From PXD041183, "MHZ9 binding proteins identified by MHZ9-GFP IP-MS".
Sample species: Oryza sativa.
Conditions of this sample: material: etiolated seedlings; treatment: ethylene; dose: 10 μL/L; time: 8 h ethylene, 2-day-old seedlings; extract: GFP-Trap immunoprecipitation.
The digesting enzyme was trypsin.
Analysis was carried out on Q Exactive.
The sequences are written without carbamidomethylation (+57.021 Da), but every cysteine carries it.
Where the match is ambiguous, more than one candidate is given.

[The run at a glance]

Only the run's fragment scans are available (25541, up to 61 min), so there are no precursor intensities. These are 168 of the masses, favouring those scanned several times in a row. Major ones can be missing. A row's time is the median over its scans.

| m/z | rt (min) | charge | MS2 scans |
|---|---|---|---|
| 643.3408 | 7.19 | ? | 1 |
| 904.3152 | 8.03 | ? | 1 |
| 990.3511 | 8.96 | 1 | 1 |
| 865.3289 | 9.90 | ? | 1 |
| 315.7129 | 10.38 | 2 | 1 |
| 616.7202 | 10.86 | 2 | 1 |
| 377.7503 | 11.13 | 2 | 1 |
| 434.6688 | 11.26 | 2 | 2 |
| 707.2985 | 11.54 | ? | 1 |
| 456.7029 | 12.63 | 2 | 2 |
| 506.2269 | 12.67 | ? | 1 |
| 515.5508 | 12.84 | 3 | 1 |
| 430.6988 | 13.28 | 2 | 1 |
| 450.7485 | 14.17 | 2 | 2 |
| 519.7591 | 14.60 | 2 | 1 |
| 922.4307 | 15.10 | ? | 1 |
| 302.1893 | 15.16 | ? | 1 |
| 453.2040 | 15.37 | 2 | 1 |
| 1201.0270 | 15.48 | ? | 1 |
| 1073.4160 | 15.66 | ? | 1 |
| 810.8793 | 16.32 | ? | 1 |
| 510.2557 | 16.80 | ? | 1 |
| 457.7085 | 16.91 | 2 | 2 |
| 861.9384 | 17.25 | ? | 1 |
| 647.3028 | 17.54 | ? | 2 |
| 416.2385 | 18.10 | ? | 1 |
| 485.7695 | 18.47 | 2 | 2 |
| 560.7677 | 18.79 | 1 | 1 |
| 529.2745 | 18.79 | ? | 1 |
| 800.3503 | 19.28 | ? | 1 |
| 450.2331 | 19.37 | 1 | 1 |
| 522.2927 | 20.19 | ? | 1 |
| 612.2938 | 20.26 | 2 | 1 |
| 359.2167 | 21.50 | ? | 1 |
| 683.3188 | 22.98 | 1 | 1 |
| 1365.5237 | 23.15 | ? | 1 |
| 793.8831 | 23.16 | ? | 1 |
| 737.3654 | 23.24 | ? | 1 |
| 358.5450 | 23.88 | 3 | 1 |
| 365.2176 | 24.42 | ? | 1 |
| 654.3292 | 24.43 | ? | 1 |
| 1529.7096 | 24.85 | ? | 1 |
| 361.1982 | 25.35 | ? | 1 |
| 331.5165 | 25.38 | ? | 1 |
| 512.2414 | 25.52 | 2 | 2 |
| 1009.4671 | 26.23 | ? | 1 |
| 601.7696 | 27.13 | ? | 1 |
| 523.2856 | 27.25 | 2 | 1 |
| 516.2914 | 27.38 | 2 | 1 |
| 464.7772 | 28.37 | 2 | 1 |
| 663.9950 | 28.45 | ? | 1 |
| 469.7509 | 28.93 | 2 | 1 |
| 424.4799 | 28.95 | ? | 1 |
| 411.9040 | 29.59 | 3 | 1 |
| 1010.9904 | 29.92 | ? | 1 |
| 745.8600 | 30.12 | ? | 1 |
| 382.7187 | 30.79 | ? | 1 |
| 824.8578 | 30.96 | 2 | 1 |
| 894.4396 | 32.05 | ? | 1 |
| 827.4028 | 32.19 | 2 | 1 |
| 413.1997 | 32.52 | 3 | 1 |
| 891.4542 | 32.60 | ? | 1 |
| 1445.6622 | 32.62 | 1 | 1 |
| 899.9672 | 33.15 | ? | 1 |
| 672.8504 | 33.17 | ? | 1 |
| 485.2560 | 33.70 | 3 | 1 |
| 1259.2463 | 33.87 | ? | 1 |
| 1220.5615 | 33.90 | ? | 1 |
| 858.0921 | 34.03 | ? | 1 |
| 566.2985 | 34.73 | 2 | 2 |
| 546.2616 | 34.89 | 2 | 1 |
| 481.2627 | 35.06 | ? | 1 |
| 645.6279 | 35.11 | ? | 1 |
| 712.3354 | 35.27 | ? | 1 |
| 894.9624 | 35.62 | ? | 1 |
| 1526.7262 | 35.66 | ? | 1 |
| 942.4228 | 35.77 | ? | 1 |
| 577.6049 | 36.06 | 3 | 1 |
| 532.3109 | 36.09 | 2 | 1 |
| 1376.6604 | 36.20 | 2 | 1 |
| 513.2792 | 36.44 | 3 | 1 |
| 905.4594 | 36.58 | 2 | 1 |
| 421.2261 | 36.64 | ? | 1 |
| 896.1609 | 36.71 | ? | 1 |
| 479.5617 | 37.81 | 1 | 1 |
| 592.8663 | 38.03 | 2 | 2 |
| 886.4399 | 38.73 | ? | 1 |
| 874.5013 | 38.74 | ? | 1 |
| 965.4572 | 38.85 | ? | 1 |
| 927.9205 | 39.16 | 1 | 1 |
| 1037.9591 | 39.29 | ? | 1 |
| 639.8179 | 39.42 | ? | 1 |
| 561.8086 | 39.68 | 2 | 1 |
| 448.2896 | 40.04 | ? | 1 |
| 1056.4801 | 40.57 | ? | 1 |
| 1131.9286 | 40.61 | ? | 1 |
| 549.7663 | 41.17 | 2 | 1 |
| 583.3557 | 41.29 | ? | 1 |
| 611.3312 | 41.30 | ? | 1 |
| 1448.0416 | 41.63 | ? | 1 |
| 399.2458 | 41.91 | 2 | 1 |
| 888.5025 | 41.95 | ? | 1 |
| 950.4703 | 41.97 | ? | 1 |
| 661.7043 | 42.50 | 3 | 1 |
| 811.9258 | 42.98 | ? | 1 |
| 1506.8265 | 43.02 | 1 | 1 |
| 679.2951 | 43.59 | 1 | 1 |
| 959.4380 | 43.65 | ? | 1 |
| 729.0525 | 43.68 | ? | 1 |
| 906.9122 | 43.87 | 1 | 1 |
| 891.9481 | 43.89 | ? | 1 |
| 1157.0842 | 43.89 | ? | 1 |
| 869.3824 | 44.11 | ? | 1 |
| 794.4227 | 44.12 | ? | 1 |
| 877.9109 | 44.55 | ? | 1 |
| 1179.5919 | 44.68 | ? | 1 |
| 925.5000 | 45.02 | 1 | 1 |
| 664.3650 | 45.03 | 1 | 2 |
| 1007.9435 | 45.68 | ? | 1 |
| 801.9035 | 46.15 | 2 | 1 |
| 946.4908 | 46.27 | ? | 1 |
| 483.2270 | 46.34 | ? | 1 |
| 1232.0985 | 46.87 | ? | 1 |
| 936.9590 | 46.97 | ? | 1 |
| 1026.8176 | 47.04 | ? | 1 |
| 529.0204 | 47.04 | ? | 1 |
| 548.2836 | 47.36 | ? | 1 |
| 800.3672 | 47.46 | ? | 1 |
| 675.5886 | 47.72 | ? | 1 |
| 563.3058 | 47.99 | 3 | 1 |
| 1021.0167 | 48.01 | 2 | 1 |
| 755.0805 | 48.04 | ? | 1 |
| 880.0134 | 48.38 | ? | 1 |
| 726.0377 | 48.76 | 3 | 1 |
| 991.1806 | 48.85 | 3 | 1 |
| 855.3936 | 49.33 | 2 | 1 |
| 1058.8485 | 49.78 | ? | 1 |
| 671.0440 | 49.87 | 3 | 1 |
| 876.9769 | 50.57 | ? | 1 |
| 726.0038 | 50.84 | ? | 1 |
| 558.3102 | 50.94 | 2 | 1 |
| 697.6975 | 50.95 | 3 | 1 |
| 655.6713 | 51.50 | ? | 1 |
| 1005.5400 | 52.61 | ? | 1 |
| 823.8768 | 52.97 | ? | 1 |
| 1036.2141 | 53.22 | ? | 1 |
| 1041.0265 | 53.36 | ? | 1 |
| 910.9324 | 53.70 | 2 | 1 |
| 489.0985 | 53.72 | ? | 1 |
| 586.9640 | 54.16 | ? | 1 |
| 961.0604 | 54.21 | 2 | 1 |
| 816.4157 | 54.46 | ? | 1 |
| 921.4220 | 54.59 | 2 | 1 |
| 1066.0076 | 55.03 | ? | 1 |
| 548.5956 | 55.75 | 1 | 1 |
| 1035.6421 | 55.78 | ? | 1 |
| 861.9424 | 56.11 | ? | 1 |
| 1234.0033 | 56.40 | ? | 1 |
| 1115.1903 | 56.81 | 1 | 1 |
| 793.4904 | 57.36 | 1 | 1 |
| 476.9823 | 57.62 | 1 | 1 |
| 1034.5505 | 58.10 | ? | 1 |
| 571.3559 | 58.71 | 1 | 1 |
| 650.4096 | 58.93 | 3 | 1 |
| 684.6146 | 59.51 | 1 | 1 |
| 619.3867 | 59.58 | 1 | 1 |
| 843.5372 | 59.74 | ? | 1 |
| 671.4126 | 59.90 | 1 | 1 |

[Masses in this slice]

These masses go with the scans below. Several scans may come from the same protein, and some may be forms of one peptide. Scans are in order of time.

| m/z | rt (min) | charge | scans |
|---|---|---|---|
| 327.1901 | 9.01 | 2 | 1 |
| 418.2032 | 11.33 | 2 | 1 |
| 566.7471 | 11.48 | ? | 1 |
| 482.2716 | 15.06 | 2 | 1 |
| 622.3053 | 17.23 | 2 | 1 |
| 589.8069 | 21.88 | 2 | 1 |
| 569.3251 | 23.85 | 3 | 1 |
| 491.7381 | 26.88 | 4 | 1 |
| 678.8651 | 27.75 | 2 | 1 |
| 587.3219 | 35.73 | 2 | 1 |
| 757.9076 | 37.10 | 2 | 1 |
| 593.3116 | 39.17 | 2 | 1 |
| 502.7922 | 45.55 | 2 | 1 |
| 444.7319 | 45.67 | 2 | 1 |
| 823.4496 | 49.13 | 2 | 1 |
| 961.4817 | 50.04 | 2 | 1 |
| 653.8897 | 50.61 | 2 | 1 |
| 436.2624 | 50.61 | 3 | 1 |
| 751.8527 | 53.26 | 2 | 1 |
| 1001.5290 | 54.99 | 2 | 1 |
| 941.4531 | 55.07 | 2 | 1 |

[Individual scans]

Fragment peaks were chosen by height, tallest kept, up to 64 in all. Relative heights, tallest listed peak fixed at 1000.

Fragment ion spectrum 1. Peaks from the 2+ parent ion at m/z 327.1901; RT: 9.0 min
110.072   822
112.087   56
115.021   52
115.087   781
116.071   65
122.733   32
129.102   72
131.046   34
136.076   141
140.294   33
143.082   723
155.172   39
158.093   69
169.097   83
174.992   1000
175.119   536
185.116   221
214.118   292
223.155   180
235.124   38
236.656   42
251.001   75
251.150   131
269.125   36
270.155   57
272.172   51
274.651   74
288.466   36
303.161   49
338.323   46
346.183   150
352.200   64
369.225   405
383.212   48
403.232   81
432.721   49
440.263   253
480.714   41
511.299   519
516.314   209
Top hit: AAAAPPR [0.80]
From: OSJNBa0085I10.16 protein (Os04g0611200, B9FCF7) (or a close relative), if the peptide is right
Peak labels: 115.09 is a(2) | 143.08 is b(2) | 175.12 is y(1) | 511.30 is y(5) | 369.23 is y(3) | 214.12 is b(3) | 440.26 is y(4) | 169.10 is int AP | 158.09 is y(1)-17 | 352.20 is y(3)-17 | 112.09 is immonium R-17 | 272.17 is y(2)

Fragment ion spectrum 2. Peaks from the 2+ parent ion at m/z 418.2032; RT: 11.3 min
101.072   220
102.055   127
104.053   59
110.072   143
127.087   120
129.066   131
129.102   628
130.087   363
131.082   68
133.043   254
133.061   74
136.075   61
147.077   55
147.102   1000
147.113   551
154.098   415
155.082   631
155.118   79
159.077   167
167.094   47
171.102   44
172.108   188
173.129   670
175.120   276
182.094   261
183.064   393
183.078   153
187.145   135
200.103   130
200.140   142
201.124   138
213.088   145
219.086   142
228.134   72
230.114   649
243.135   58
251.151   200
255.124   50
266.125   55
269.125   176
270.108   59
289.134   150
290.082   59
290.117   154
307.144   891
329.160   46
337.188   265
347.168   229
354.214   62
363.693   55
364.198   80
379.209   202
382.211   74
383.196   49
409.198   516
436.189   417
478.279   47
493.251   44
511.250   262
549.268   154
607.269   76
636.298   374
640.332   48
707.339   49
Top hit: QASLECK [0.99]
From: Uncharacterized protein (OSJNBa0067N01.19, Q947X8)
Peak labels: 307.14 is y(2) | 129.10 is y(1)-18 | 147.11 is y(1) | 409.20 is parent-18^2+ | 436.19 is y(3) | 636.30 is y(5) | 130.09 is y(1)-17 | 511.25 is b(5)-18 | 182.09 is b(2)-18 | 133.04 is immonium C(cam) | 101.07 is a(1) | 172.11 is a(2) | 269.13 is b(3)-18 | 290.12 is y(2)-17 | 549.27 is y(4) | 183.08 is b(2)-17 | 289.13 is y(2)-18 | 200.10 is b(2) | 102.06 is immonium E | 382.21 is b(4)-18 | 270.11 is b(3)-17 | 383.20 is b(4)-17 | 707.34 is y(6)

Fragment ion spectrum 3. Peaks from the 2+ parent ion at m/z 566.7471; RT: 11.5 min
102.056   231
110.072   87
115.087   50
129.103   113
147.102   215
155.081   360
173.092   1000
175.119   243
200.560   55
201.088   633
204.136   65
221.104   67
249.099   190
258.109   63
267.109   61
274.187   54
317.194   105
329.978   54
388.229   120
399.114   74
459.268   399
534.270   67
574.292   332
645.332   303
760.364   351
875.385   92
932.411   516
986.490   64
Top hit: AEGDDADAAAAR [0.99]
From: OSJNBa0085I10.16 protein (Os04g0611200, B9FCF7)
Peak labels: 173.09 is a(2) | 201.09 is b(2) | 932.41 is y(10) | 459.27 is y(5) | 760.36 is y(8) | 574.29 is y(6) | 645.33 is y(7) | 175.12 is y(1) | 102.06 is immonium E | 388.23 is y(4) | 317.19 is y(3) | 875.39 is y(9) | 258.11 is b(3)

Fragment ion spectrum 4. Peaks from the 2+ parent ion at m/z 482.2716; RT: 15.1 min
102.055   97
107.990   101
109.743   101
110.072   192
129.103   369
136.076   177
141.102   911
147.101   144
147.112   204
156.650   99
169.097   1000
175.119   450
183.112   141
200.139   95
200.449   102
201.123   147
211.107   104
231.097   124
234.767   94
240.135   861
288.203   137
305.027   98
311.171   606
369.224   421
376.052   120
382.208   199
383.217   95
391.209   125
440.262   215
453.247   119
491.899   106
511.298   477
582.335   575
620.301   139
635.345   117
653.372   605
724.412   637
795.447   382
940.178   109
Top hit: APAAAAAAPPR [0.99]
From: OSJNBa0085I10.16 protein (Os04g0611200, B9FCF7)
Peak labels: 169.10 is b(2) | 141.10 is a(2) | 240.14 is b(3) | 724.41 is y(8) | 311.17 is b(4) | 653.37 is y(7) | 582.34 is y(6) | 511.30 is y(5) | 175.12 is y(1) | 369.22 is y(3) | 795.45 is y(9) | 440.26 is y(4) | 382.21 is b(5) | 453.25 is b(6)

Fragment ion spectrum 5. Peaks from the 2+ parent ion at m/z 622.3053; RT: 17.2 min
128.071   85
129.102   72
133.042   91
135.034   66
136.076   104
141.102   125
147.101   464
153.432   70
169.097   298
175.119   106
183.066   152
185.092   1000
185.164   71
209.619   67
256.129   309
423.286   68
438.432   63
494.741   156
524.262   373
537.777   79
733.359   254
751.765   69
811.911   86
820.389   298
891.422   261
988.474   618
Top hit: [Acetyl]-AAAPASSASAAGNR [0.90]
From: glycine--tRNA ligase (OSJNBa0039C07.11, Q7XLG5)
Peak labels: 185.09 is b(2) | 988.47 is y(11) | 256.13 is b(3) | 820.39 is y(9) | 169.10 is int AP | 891.42 is y(10) | 733.36 is y(8) | 494.74 is y(11)^2+ | 141.10 is int AP-28 | 175.12 is y(1)

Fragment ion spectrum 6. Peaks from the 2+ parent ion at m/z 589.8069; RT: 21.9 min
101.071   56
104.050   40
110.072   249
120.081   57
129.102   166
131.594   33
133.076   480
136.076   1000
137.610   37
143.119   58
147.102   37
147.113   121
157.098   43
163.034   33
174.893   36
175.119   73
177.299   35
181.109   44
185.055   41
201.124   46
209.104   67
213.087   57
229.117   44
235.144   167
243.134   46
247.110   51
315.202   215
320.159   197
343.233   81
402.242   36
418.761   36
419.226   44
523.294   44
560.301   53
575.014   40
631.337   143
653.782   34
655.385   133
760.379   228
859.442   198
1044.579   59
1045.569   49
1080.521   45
Top hit: VGYVEAASSPAK [0.99]
From: OSJNBa0085I10.16 protein (Os04g0611200, B9FCF7)
Peak labels: 136.08 is immonium Y | 760.38 is y(8) | 315.20 is y(3) | 859.44 is y(9) | 320.16 is b(3) | 129.10 is a(2) | 631.34 is y(7) | 147.11 is y(1) | 560.30 is y(6) | 201.12 is y(2)-17 | 229.12 is int VE | 419.23 is b(4) | 157.10 is b(2)

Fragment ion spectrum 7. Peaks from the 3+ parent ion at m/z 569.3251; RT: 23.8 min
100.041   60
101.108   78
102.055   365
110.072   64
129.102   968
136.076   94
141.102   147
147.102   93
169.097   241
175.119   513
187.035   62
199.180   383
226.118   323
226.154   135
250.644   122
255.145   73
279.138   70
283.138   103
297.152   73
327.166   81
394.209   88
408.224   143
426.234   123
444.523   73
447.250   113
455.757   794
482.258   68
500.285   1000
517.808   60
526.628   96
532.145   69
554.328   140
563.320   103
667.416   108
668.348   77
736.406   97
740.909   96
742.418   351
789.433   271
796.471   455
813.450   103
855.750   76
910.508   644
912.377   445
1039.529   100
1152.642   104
Top hit: KPAGTVLEPANKPLDR [0.99]
From: OSJNBa0085I10.16 protein (Os04g0611200, B9FCF7)
Peak labels: 500.29 is y(4) | 455.76 is y(8)^2+ | 910.51 is y(8) | 175.12 is y(1) | 102.06 is immonium E | 742.42 is y(6) | 226.12 is int PAG | 789.43 is y(15)^2+ | 169.10 is b(4)-17^2+ | 554.33 is b(6) | 226.15 is b(2) | 426.23 is int PAGTV | 250.64 is y(4)^2+ | 447.25 is b(9)^2+ | 667.42 is b(7) | 1152.64 is y(10) | 813.45 is y(7) | 563.32 is parent-18^3+ | 283.14 is int PAN | 526.63 is y(15)^3+ | 740.91 is y(14)^2+ | 327.17 is int PAGT | 101.11 is a(1)

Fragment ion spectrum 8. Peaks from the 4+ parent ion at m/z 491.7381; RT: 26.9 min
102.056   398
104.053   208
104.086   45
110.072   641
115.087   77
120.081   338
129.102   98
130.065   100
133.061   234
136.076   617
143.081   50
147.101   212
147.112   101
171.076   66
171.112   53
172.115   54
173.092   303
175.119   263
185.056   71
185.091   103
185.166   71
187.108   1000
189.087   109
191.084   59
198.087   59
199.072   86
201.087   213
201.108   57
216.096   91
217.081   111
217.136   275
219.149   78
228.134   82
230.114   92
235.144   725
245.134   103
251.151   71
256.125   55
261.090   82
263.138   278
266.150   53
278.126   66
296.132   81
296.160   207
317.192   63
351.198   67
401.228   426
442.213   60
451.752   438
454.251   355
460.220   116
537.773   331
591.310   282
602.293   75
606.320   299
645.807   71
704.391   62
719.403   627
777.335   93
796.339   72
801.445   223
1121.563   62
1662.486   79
Top hit: MLNTVDSEGDTPLHHAAR [0.99]
From: Uncharacterized protein (OSJNBa0067N01.19, Q947X8)
Peak labels: 110.07 is immonium H | 451.75 is y(8)^2+ | 401.23 is y(7)^2+ | 102.06 is immonium E | 454.25 is y(4) | 537.77 is y(10)^2+ | 591.31 is y(5) | 217.14 is a(2) | 175.12 is y(1) | 801.45 is y(7) | 104.05 is immonium M | 296.16 is y(5)^2+ | 460.22 is b(4) | 245.13 is b(2) | 602.29 is y(11)^2+ | 645.81 is y(12)^2+ | 317.19 is y(3) | 704.39 is y(6) | 442.21 is b(4)-18

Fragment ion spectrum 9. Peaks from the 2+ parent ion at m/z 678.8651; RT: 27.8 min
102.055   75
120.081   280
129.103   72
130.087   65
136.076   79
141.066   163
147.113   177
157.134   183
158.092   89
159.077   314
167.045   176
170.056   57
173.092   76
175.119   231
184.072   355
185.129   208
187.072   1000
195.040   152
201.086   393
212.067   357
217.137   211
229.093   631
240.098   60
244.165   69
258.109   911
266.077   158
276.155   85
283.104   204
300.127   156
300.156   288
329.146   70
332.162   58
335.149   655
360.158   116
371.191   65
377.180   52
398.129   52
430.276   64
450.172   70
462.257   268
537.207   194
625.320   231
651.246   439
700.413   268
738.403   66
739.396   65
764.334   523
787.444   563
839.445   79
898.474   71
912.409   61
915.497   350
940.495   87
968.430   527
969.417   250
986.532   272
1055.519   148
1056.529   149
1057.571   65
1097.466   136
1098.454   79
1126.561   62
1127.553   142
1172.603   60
Top hit: LADAAQSGNVAALR [0.99]
From: Uncharacterized protein (OSJNBa0067N01.19, Q947X8)
Peak labels: 258.11 is int ADA | 787.44 is y(8) | 915.50 is y(9) | 300.16 is b(3) | 986.53 is y(10) | 700.41 is y(7) | 175.12 is y(1) | 185.13 is b(2) | 157.13 is a(2) | 158.09 is y(1)-17 | 898.47 is y(9)-17 | 329.15 is int ADAA | 371.19 is b(4) | 1057.57 is y(11) | 430.28 is y(4) | 1172.60 is y(12)
Probably co-isolated: NNADTTIYSVEK, 2+, precursor 677.83. Ions: 147.11 is y(1) | 229.09 is b(2) | 276.16 is y(2) | 300.13 is b(3) | 462.26 is y(4) | 625.32 is y(5) | 738.40 is y(6) | 839.45 is y(7) | 940.50 is y(8) | 1055.52 is y(9) | 1126.56 is y(10)

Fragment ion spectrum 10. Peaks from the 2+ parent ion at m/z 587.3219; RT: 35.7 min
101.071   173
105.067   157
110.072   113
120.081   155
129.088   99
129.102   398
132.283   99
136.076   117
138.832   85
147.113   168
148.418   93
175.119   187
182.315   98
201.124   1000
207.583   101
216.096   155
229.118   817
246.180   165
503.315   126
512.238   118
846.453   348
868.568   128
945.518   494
Top hit: VEVDEVASVVK [0.99]
From: glycine--tRNA ligase (OSJNBa0039C07.11, Q7XLG5)
Peak labels: 201.12 is a(2) | 229.12 is b(2) | 945.52 is y(9) | 129.10 is y(1)-18 | 846.45 is y(8) | 147.11 is y(1) | 246.18 is y(2) | 503.32 is y(5)

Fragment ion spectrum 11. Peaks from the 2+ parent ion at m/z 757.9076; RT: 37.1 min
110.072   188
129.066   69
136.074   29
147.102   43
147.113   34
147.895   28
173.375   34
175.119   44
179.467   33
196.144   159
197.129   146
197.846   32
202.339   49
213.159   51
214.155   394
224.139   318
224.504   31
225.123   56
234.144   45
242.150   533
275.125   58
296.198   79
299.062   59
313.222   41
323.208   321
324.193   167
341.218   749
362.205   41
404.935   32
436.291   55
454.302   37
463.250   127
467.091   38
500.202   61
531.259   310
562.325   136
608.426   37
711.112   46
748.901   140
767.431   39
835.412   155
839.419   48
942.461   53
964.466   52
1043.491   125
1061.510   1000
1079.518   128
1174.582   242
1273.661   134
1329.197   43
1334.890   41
Top hit: QLVLPEGTDVTGASK [0.99]
From: Acyl carrier protein (OsJ_30173, A3C125)
Peak labels: 1061.51 is y(11) | 341.22 is b(3) | 242.15 is b(2) | 214.16 is a(2) | 323.21 is b(3)-18 | 224.14 is b(2)-18 | 531.26 is y(11)^2+ | 1174.58 is y(12) | 324.19 is b(3)-17 | 835.41 is y(9) | 748.90 is parent-18^2+ | 562.33 is y(6) | 1273.66 is y(13) | 463.25 is y(5) | 1043.49 is y(11)-18 | 129.07 is int GA | 500.20 is int PEGTD | 225.12 is b(2)-17 | 436.29 is b(4)-18 | 964.47 is y(10) | 213.16 is int LV | 234.14 is y(2) | 362.21 is y(4) | 313.22 is a(3) | 454.30 is b(4) | 147.11 is y(1)

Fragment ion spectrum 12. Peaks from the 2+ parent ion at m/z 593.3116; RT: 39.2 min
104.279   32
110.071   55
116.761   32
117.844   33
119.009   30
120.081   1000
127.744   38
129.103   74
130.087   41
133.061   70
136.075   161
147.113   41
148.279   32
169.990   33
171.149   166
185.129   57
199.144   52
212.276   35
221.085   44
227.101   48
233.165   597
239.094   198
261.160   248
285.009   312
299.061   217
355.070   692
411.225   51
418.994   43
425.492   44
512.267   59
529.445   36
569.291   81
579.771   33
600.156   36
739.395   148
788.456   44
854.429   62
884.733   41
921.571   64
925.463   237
Top hit: FLADGLGTYTK [0.99]
From: Peroxiredoxin-2C (PRXIIC, Q9FR35)
Peak labels: 120.08 is immonium F | 233.17 is a(2) | 261.16 is b(2) | 925.46 is y(9) | 136.08 is immonium Y | 739.40 is y(7) | 569.29 is y(5) | 129.10 is y(1)-18 | 854.43 is y(8) | 512.27 is y(4) | 185.13 is int LA | 411.23 is y(3) | 147.11 is y(1) | 130.09 is y(1)-17

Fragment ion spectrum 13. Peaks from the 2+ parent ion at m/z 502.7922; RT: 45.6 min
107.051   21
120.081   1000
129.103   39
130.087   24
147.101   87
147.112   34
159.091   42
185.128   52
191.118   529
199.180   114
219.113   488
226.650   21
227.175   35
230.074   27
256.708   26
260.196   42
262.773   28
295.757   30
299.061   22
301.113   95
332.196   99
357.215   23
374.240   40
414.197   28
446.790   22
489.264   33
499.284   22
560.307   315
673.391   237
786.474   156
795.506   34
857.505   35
Top hit: FALLADNLK [0.99]
From: Peroxiredoxin-2C (PRXIIC, Q9FR35)
Peak labels: 120.08 is immonium F | 191.12 is a(2) | 219.11 is b(2) | 560.31 is y(5) | 673.39 is y(6) | 786.47 is y(7) | 199.18 is int LL-28 | 332.20 is b(3) | 301.11 is int ADN | 185.13 is int AL | 260.20 is y(2) | 374.24 is y(3) | 129.10 is y(1)-18 | 227.18 is int LL | 857.51 is y(8) | 147.11 is y(1) | 489.26 is y(4) | 414.20 is int LADN | 230.07 is int DN | 130.09 is y(1)-17 | 357.22 is y(3)-17

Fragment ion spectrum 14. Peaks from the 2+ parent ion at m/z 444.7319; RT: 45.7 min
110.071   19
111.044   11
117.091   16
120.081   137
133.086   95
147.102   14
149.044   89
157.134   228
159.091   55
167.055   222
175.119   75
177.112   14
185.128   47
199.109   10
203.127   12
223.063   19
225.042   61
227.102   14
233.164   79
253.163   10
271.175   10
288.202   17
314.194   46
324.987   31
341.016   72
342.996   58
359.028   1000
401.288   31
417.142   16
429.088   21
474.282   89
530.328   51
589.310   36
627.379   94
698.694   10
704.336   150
Top hit: ALDDWLR [0.90]
From: OSJNBa0085I10.16 protein (Os04g0611200, B9FCF7)
Peak labels: 157.13 is a(2) | 704.34 is y(5) | 474.28 is y(3) | 175.12 is y(1) | 159.09 is immonium W | 185.13 is b(2) | 589.31 is y(4) | 288.20 is y(2) | 417.14 is int DDW | 271.18 is y(2)-17

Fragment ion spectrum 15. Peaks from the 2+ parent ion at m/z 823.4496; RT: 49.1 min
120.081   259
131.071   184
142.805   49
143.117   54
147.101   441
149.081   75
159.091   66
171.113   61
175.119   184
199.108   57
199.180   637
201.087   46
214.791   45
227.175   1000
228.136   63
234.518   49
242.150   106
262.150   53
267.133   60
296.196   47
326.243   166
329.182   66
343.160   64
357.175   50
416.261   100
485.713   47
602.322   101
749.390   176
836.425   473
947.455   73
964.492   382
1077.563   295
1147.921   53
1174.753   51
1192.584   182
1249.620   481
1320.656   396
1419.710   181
Top hit: LLVAGDLQSFGEQLR [0.99]
From: phosphoenolpyruvate carboxylase (Os02g0244700, Q6EUD7)
Peak labels: 227.18 is b(2) | 199.18 is a(2) | 1249.62 is y(11) | 836.43 is y(7) | 1320.66 is y(12) | 964.49 is y(8) | 1077.56 is y(9) | 120.08 is immonium F | 175.12 is y(1) | 1192.58 is y(10) | 1419.71 is y(13) | 749.39 is y(6) | 326.24 is b(3) | 242.15 is int LQ | 602.32 is y(5) | 416.26 is y(3) | 947.46 is y(8)-17 | 329.18 is int LQS | 343.16 is int VAGD | 228.14 is int VAG | 171.11 is int VA | 143.12 is int VA-28 | 357.18 is int DLQ

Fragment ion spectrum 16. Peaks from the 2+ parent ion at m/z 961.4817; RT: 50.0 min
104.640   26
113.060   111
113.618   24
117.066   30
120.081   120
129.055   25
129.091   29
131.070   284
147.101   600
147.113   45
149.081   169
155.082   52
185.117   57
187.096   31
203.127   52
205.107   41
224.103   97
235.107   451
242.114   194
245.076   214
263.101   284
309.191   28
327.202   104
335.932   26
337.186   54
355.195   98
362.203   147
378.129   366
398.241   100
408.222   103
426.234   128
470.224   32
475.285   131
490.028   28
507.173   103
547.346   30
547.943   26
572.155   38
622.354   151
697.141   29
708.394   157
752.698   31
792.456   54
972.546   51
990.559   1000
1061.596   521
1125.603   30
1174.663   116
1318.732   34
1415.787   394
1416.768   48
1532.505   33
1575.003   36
Top hit: DFDEPGSLAPTGLFLGGTK [0.99]
From: Profilin LP04 (Os06g0152100, Q5VMJ3)
Peak labels: 990.56 is y(10) | 1061.60 is y(11) | 235.11 is a(2) | 1415.79 is y(15) | 378.13 is b(3) | 263.10 is b(2) | 245.08 is int DE | 242.11 is int PGS | 708.39 is y(15)^2+ | 622.35 is y(6) | 362.20 is y(4) | 475.29 is y(5) | 426.23 is int PGSLA | 120.08 is immonium F | 507.17 is b(4) | 355.20 is int PGSL | 224.10 is int PGS-18 | 792.46 is y(8) | 155.08 is int PG | 972.55 is y(10)-18 | 147.11 is y(1) | 1318.73 is y(14)

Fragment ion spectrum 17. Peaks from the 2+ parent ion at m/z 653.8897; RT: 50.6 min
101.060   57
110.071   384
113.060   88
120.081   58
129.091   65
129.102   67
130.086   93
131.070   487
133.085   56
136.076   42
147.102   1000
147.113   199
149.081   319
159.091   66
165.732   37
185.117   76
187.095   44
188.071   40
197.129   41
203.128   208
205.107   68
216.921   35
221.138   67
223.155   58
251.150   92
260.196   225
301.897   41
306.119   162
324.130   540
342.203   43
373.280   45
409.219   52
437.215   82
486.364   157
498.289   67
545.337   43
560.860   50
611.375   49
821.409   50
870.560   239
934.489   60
Top hit: GEHLGIVDLLLK [0.99]
From: Uncharacterized protein (OSJNBa0067N01.19, Q947X8)
Peak labels: 324.13 is b(3) | 110.07 is immonium H | 870.56 is y(8) | 260.20 is y(2) | 147.11 is y(1) | 306.12 is b(3)-18 | 486.36 is y(4) | 130.09 is y(1)-17 | 251.15 is int HL | 437.22 is b(4) | 129.10 is y(1)-18 | 934.49 is b(9) | 223.16 is int HL-28 | 409.22 is a(4) | 821.41 is b(8) | 560.86 is y(10)^2+ | 373.28 is y(3) | 342.20 is int DLL

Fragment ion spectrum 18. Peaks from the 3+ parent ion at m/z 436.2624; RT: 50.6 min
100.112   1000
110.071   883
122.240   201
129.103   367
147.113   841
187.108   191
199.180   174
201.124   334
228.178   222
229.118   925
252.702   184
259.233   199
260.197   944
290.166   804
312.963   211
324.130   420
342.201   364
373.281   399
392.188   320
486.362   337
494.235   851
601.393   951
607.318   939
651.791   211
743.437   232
The same neutral mass as scan 17, in a different charge state and at about the same time. Recurring here: that scan's b(3), y(1), y(2), y(3) and y(4).
Top hit: GEHLGIVDLLLK [0.99]
From: Uncharacterized protein (OSJNBa0067N01.19, Q947X8)
Peak labels: 601.39 is y(5) | 260.20 is y(2) | 607.32 is b(6) | 229.12 is int DL | 110.07 is immonium H | 494.24 is b(5) | 147.11 is y(1) | 324.13 is b(3) | 373.28 is y(3) | 129.10 is y(1)-18 | 342.20 is int DLL | 486.36 is y(4) | 201.12 is int DL-28

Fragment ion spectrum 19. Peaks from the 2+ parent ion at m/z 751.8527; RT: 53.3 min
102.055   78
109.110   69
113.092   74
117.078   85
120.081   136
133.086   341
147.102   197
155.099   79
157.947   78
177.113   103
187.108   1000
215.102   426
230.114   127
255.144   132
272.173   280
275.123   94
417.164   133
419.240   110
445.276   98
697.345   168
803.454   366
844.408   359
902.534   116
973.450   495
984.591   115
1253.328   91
Top hit: DVSDLEFFMFPR [0.99]
From: glycine--tRNA ligase (OSJNBa0039C07.11, Q7XLG5)
Peak labels: 187.11 is a(2) | 973.45 is y(7) | 215.10 is b(2) | 844.41 is y(6) | 272.17 is y(2) | 697.35 is y(5) | 120.08 is immonium F | 417.16 is b(4) | 255.14 is y(2)-17 | 419.24 is y(3) | 102.06 is immonium E

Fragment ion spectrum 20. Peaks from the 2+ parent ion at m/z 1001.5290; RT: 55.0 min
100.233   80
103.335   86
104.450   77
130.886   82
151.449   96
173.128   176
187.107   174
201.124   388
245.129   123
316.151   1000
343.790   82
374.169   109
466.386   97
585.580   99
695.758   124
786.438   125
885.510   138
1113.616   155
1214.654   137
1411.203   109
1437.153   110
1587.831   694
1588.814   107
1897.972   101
Top hit: SLDVPFETLDVLANEALR [0.90]
From: Monothiol glutaredoxin-S7, chloroplastic (GRXS7, Q851Y7)
Peak labels: 316.15 is b(3) | 1587.83 is y(14) | 201.12 is b(2) | 173.13 is a(2) | 1113.62 is y(10) | 885.51 is y(8) | 1214.65 is y(11) | 786.44 is y(7) | 245.13 is int PF | 374.17 is int PFE | 1897.97 is y(17)-17

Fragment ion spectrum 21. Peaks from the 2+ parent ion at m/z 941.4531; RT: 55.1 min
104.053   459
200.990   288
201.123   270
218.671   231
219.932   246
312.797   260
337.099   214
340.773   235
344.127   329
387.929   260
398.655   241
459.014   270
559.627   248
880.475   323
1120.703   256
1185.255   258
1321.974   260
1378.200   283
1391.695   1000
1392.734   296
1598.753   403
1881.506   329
Top hit: DPMFPWLDAYFPVAGR [0.60]
From: OSJNBa0085I10.16 protein (Os04g0611200, B9FCF7), if the peptide is right
Peak labels: 1391.70 is y(12) | 104.05 is immonium M | 344.13 is b(3) | 880.48 is y(8)

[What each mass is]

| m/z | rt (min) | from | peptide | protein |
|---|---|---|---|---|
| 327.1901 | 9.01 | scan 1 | AAAAPPR (uncertain) | OSJNBa0085I10.16 protein (B9FCF7) (or a close relative), if the peptide is right |
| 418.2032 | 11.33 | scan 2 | QASLECK | Uncharacterized protein (Q947X8) |
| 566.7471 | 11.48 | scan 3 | AEGDDADAAAAR | OSJNBa0085I10.16 protein (B9FCF7) |
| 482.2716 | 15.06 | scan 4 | APAAAAAAPPR | OSJNBa0085I10.16 protein (B9FCF7) |
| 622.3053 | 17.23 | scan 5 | [Acetyl]-AAAPASSASAAGNR | glycine--tRNA ligase (Q7XLG5) |
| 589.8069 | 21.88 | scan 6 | VGYVEAASSPAK | OSJNBa0085I10.16 protein (B9FCF7) |
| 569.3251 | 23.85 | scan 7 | KPAGTVLEPANKPLDR | OSJNBa0085I10.16 protein (B9FCF7) |
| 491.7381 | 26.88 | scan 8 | MLNTVDSEGDTPLHHAAR | Uncharacterized protein (Q947X8) |
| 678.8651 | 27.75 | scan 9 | LADAAQSGNVAALR | Uncharacterized protein (Q947X8) |
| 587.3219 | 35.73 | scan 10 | VEVDEVASVVK | glycine--tRNA ligase (Q7XLG5) |
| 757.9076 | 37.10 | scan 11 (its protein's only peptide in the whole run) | QLVLPEGTDVTGASK | Acyl carrier protein (A3C125) (rests on one peptide) |
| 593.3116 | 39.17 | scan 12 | FLADGLGTYTK | PRXIIC |
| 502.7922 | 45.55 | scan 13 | FALLADNLK | PRXIIC |
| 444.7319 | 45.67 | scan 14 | ALDDWLR | OSJNBa0085I10.16 protein (B9FCF7) |
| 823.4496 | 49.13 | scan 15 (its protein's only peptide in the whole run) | LLVAGDLQSFGEQLR | phosphoenolpyruvate carboxylase (Q6EUD7) (rests on one peptide) |
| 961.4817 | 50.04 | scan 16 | DFDEPGSLAPTGLFLGGTK | Os06g0152100 |
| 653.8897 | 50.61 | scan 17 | GEHLGIVDLLLK | Uncharacterized protein (Q947X8) |
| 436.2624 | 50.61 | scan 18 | GEHLGIVDLLLK | Uncharacterized protein (Q947X8) |
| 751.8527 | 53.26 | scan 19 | DVSDLEFFMFPR | glycine--tRNA ligase (Q7XLG5) |
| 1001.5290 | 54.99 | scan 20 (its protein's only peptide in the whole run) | SLDVPFETLDVLANEALR | GRXS7 (rests on one peptide) |
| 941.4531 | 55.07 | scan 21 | DPMFPWLDAYFPVAGR (uncertain) | OSJNBa0085I10.16 protein (B9FCF7), if the peptide is right |

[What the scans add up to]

- Scans 2, 8, 9, 17 and 18: 4 peptides of Uncharacterized protein (OSJNBa0067N01.19, Q947X8). These scans cover residues 43-56, 96-102 and 139-168 of its 445 residues.
- Scans 3, 4, 6, 7 and 14: 5 peptides of OSJNBa0085I10.16 protein (Os04g0611200, B9FCF7). These scans cover residues 88-99, 120-126, 195-221 and 314-325 of its 437 residues. Scans 1 and 21 may belong here too.
- Scans 5, 10 and 19: 3 peptides of glycine--tRNA ligase (OSJNBa0039C07.11, Q7XLG5). These scans cover residues 38-51, 302-313 and 631-641 of its 673 residues.
- Scans 12 and 13: 2 peptides of Peroxiredoxin-2C (PRXIIC, Q9FR35). These scans cover residues 100-110 and 130-138 of its 162 residues.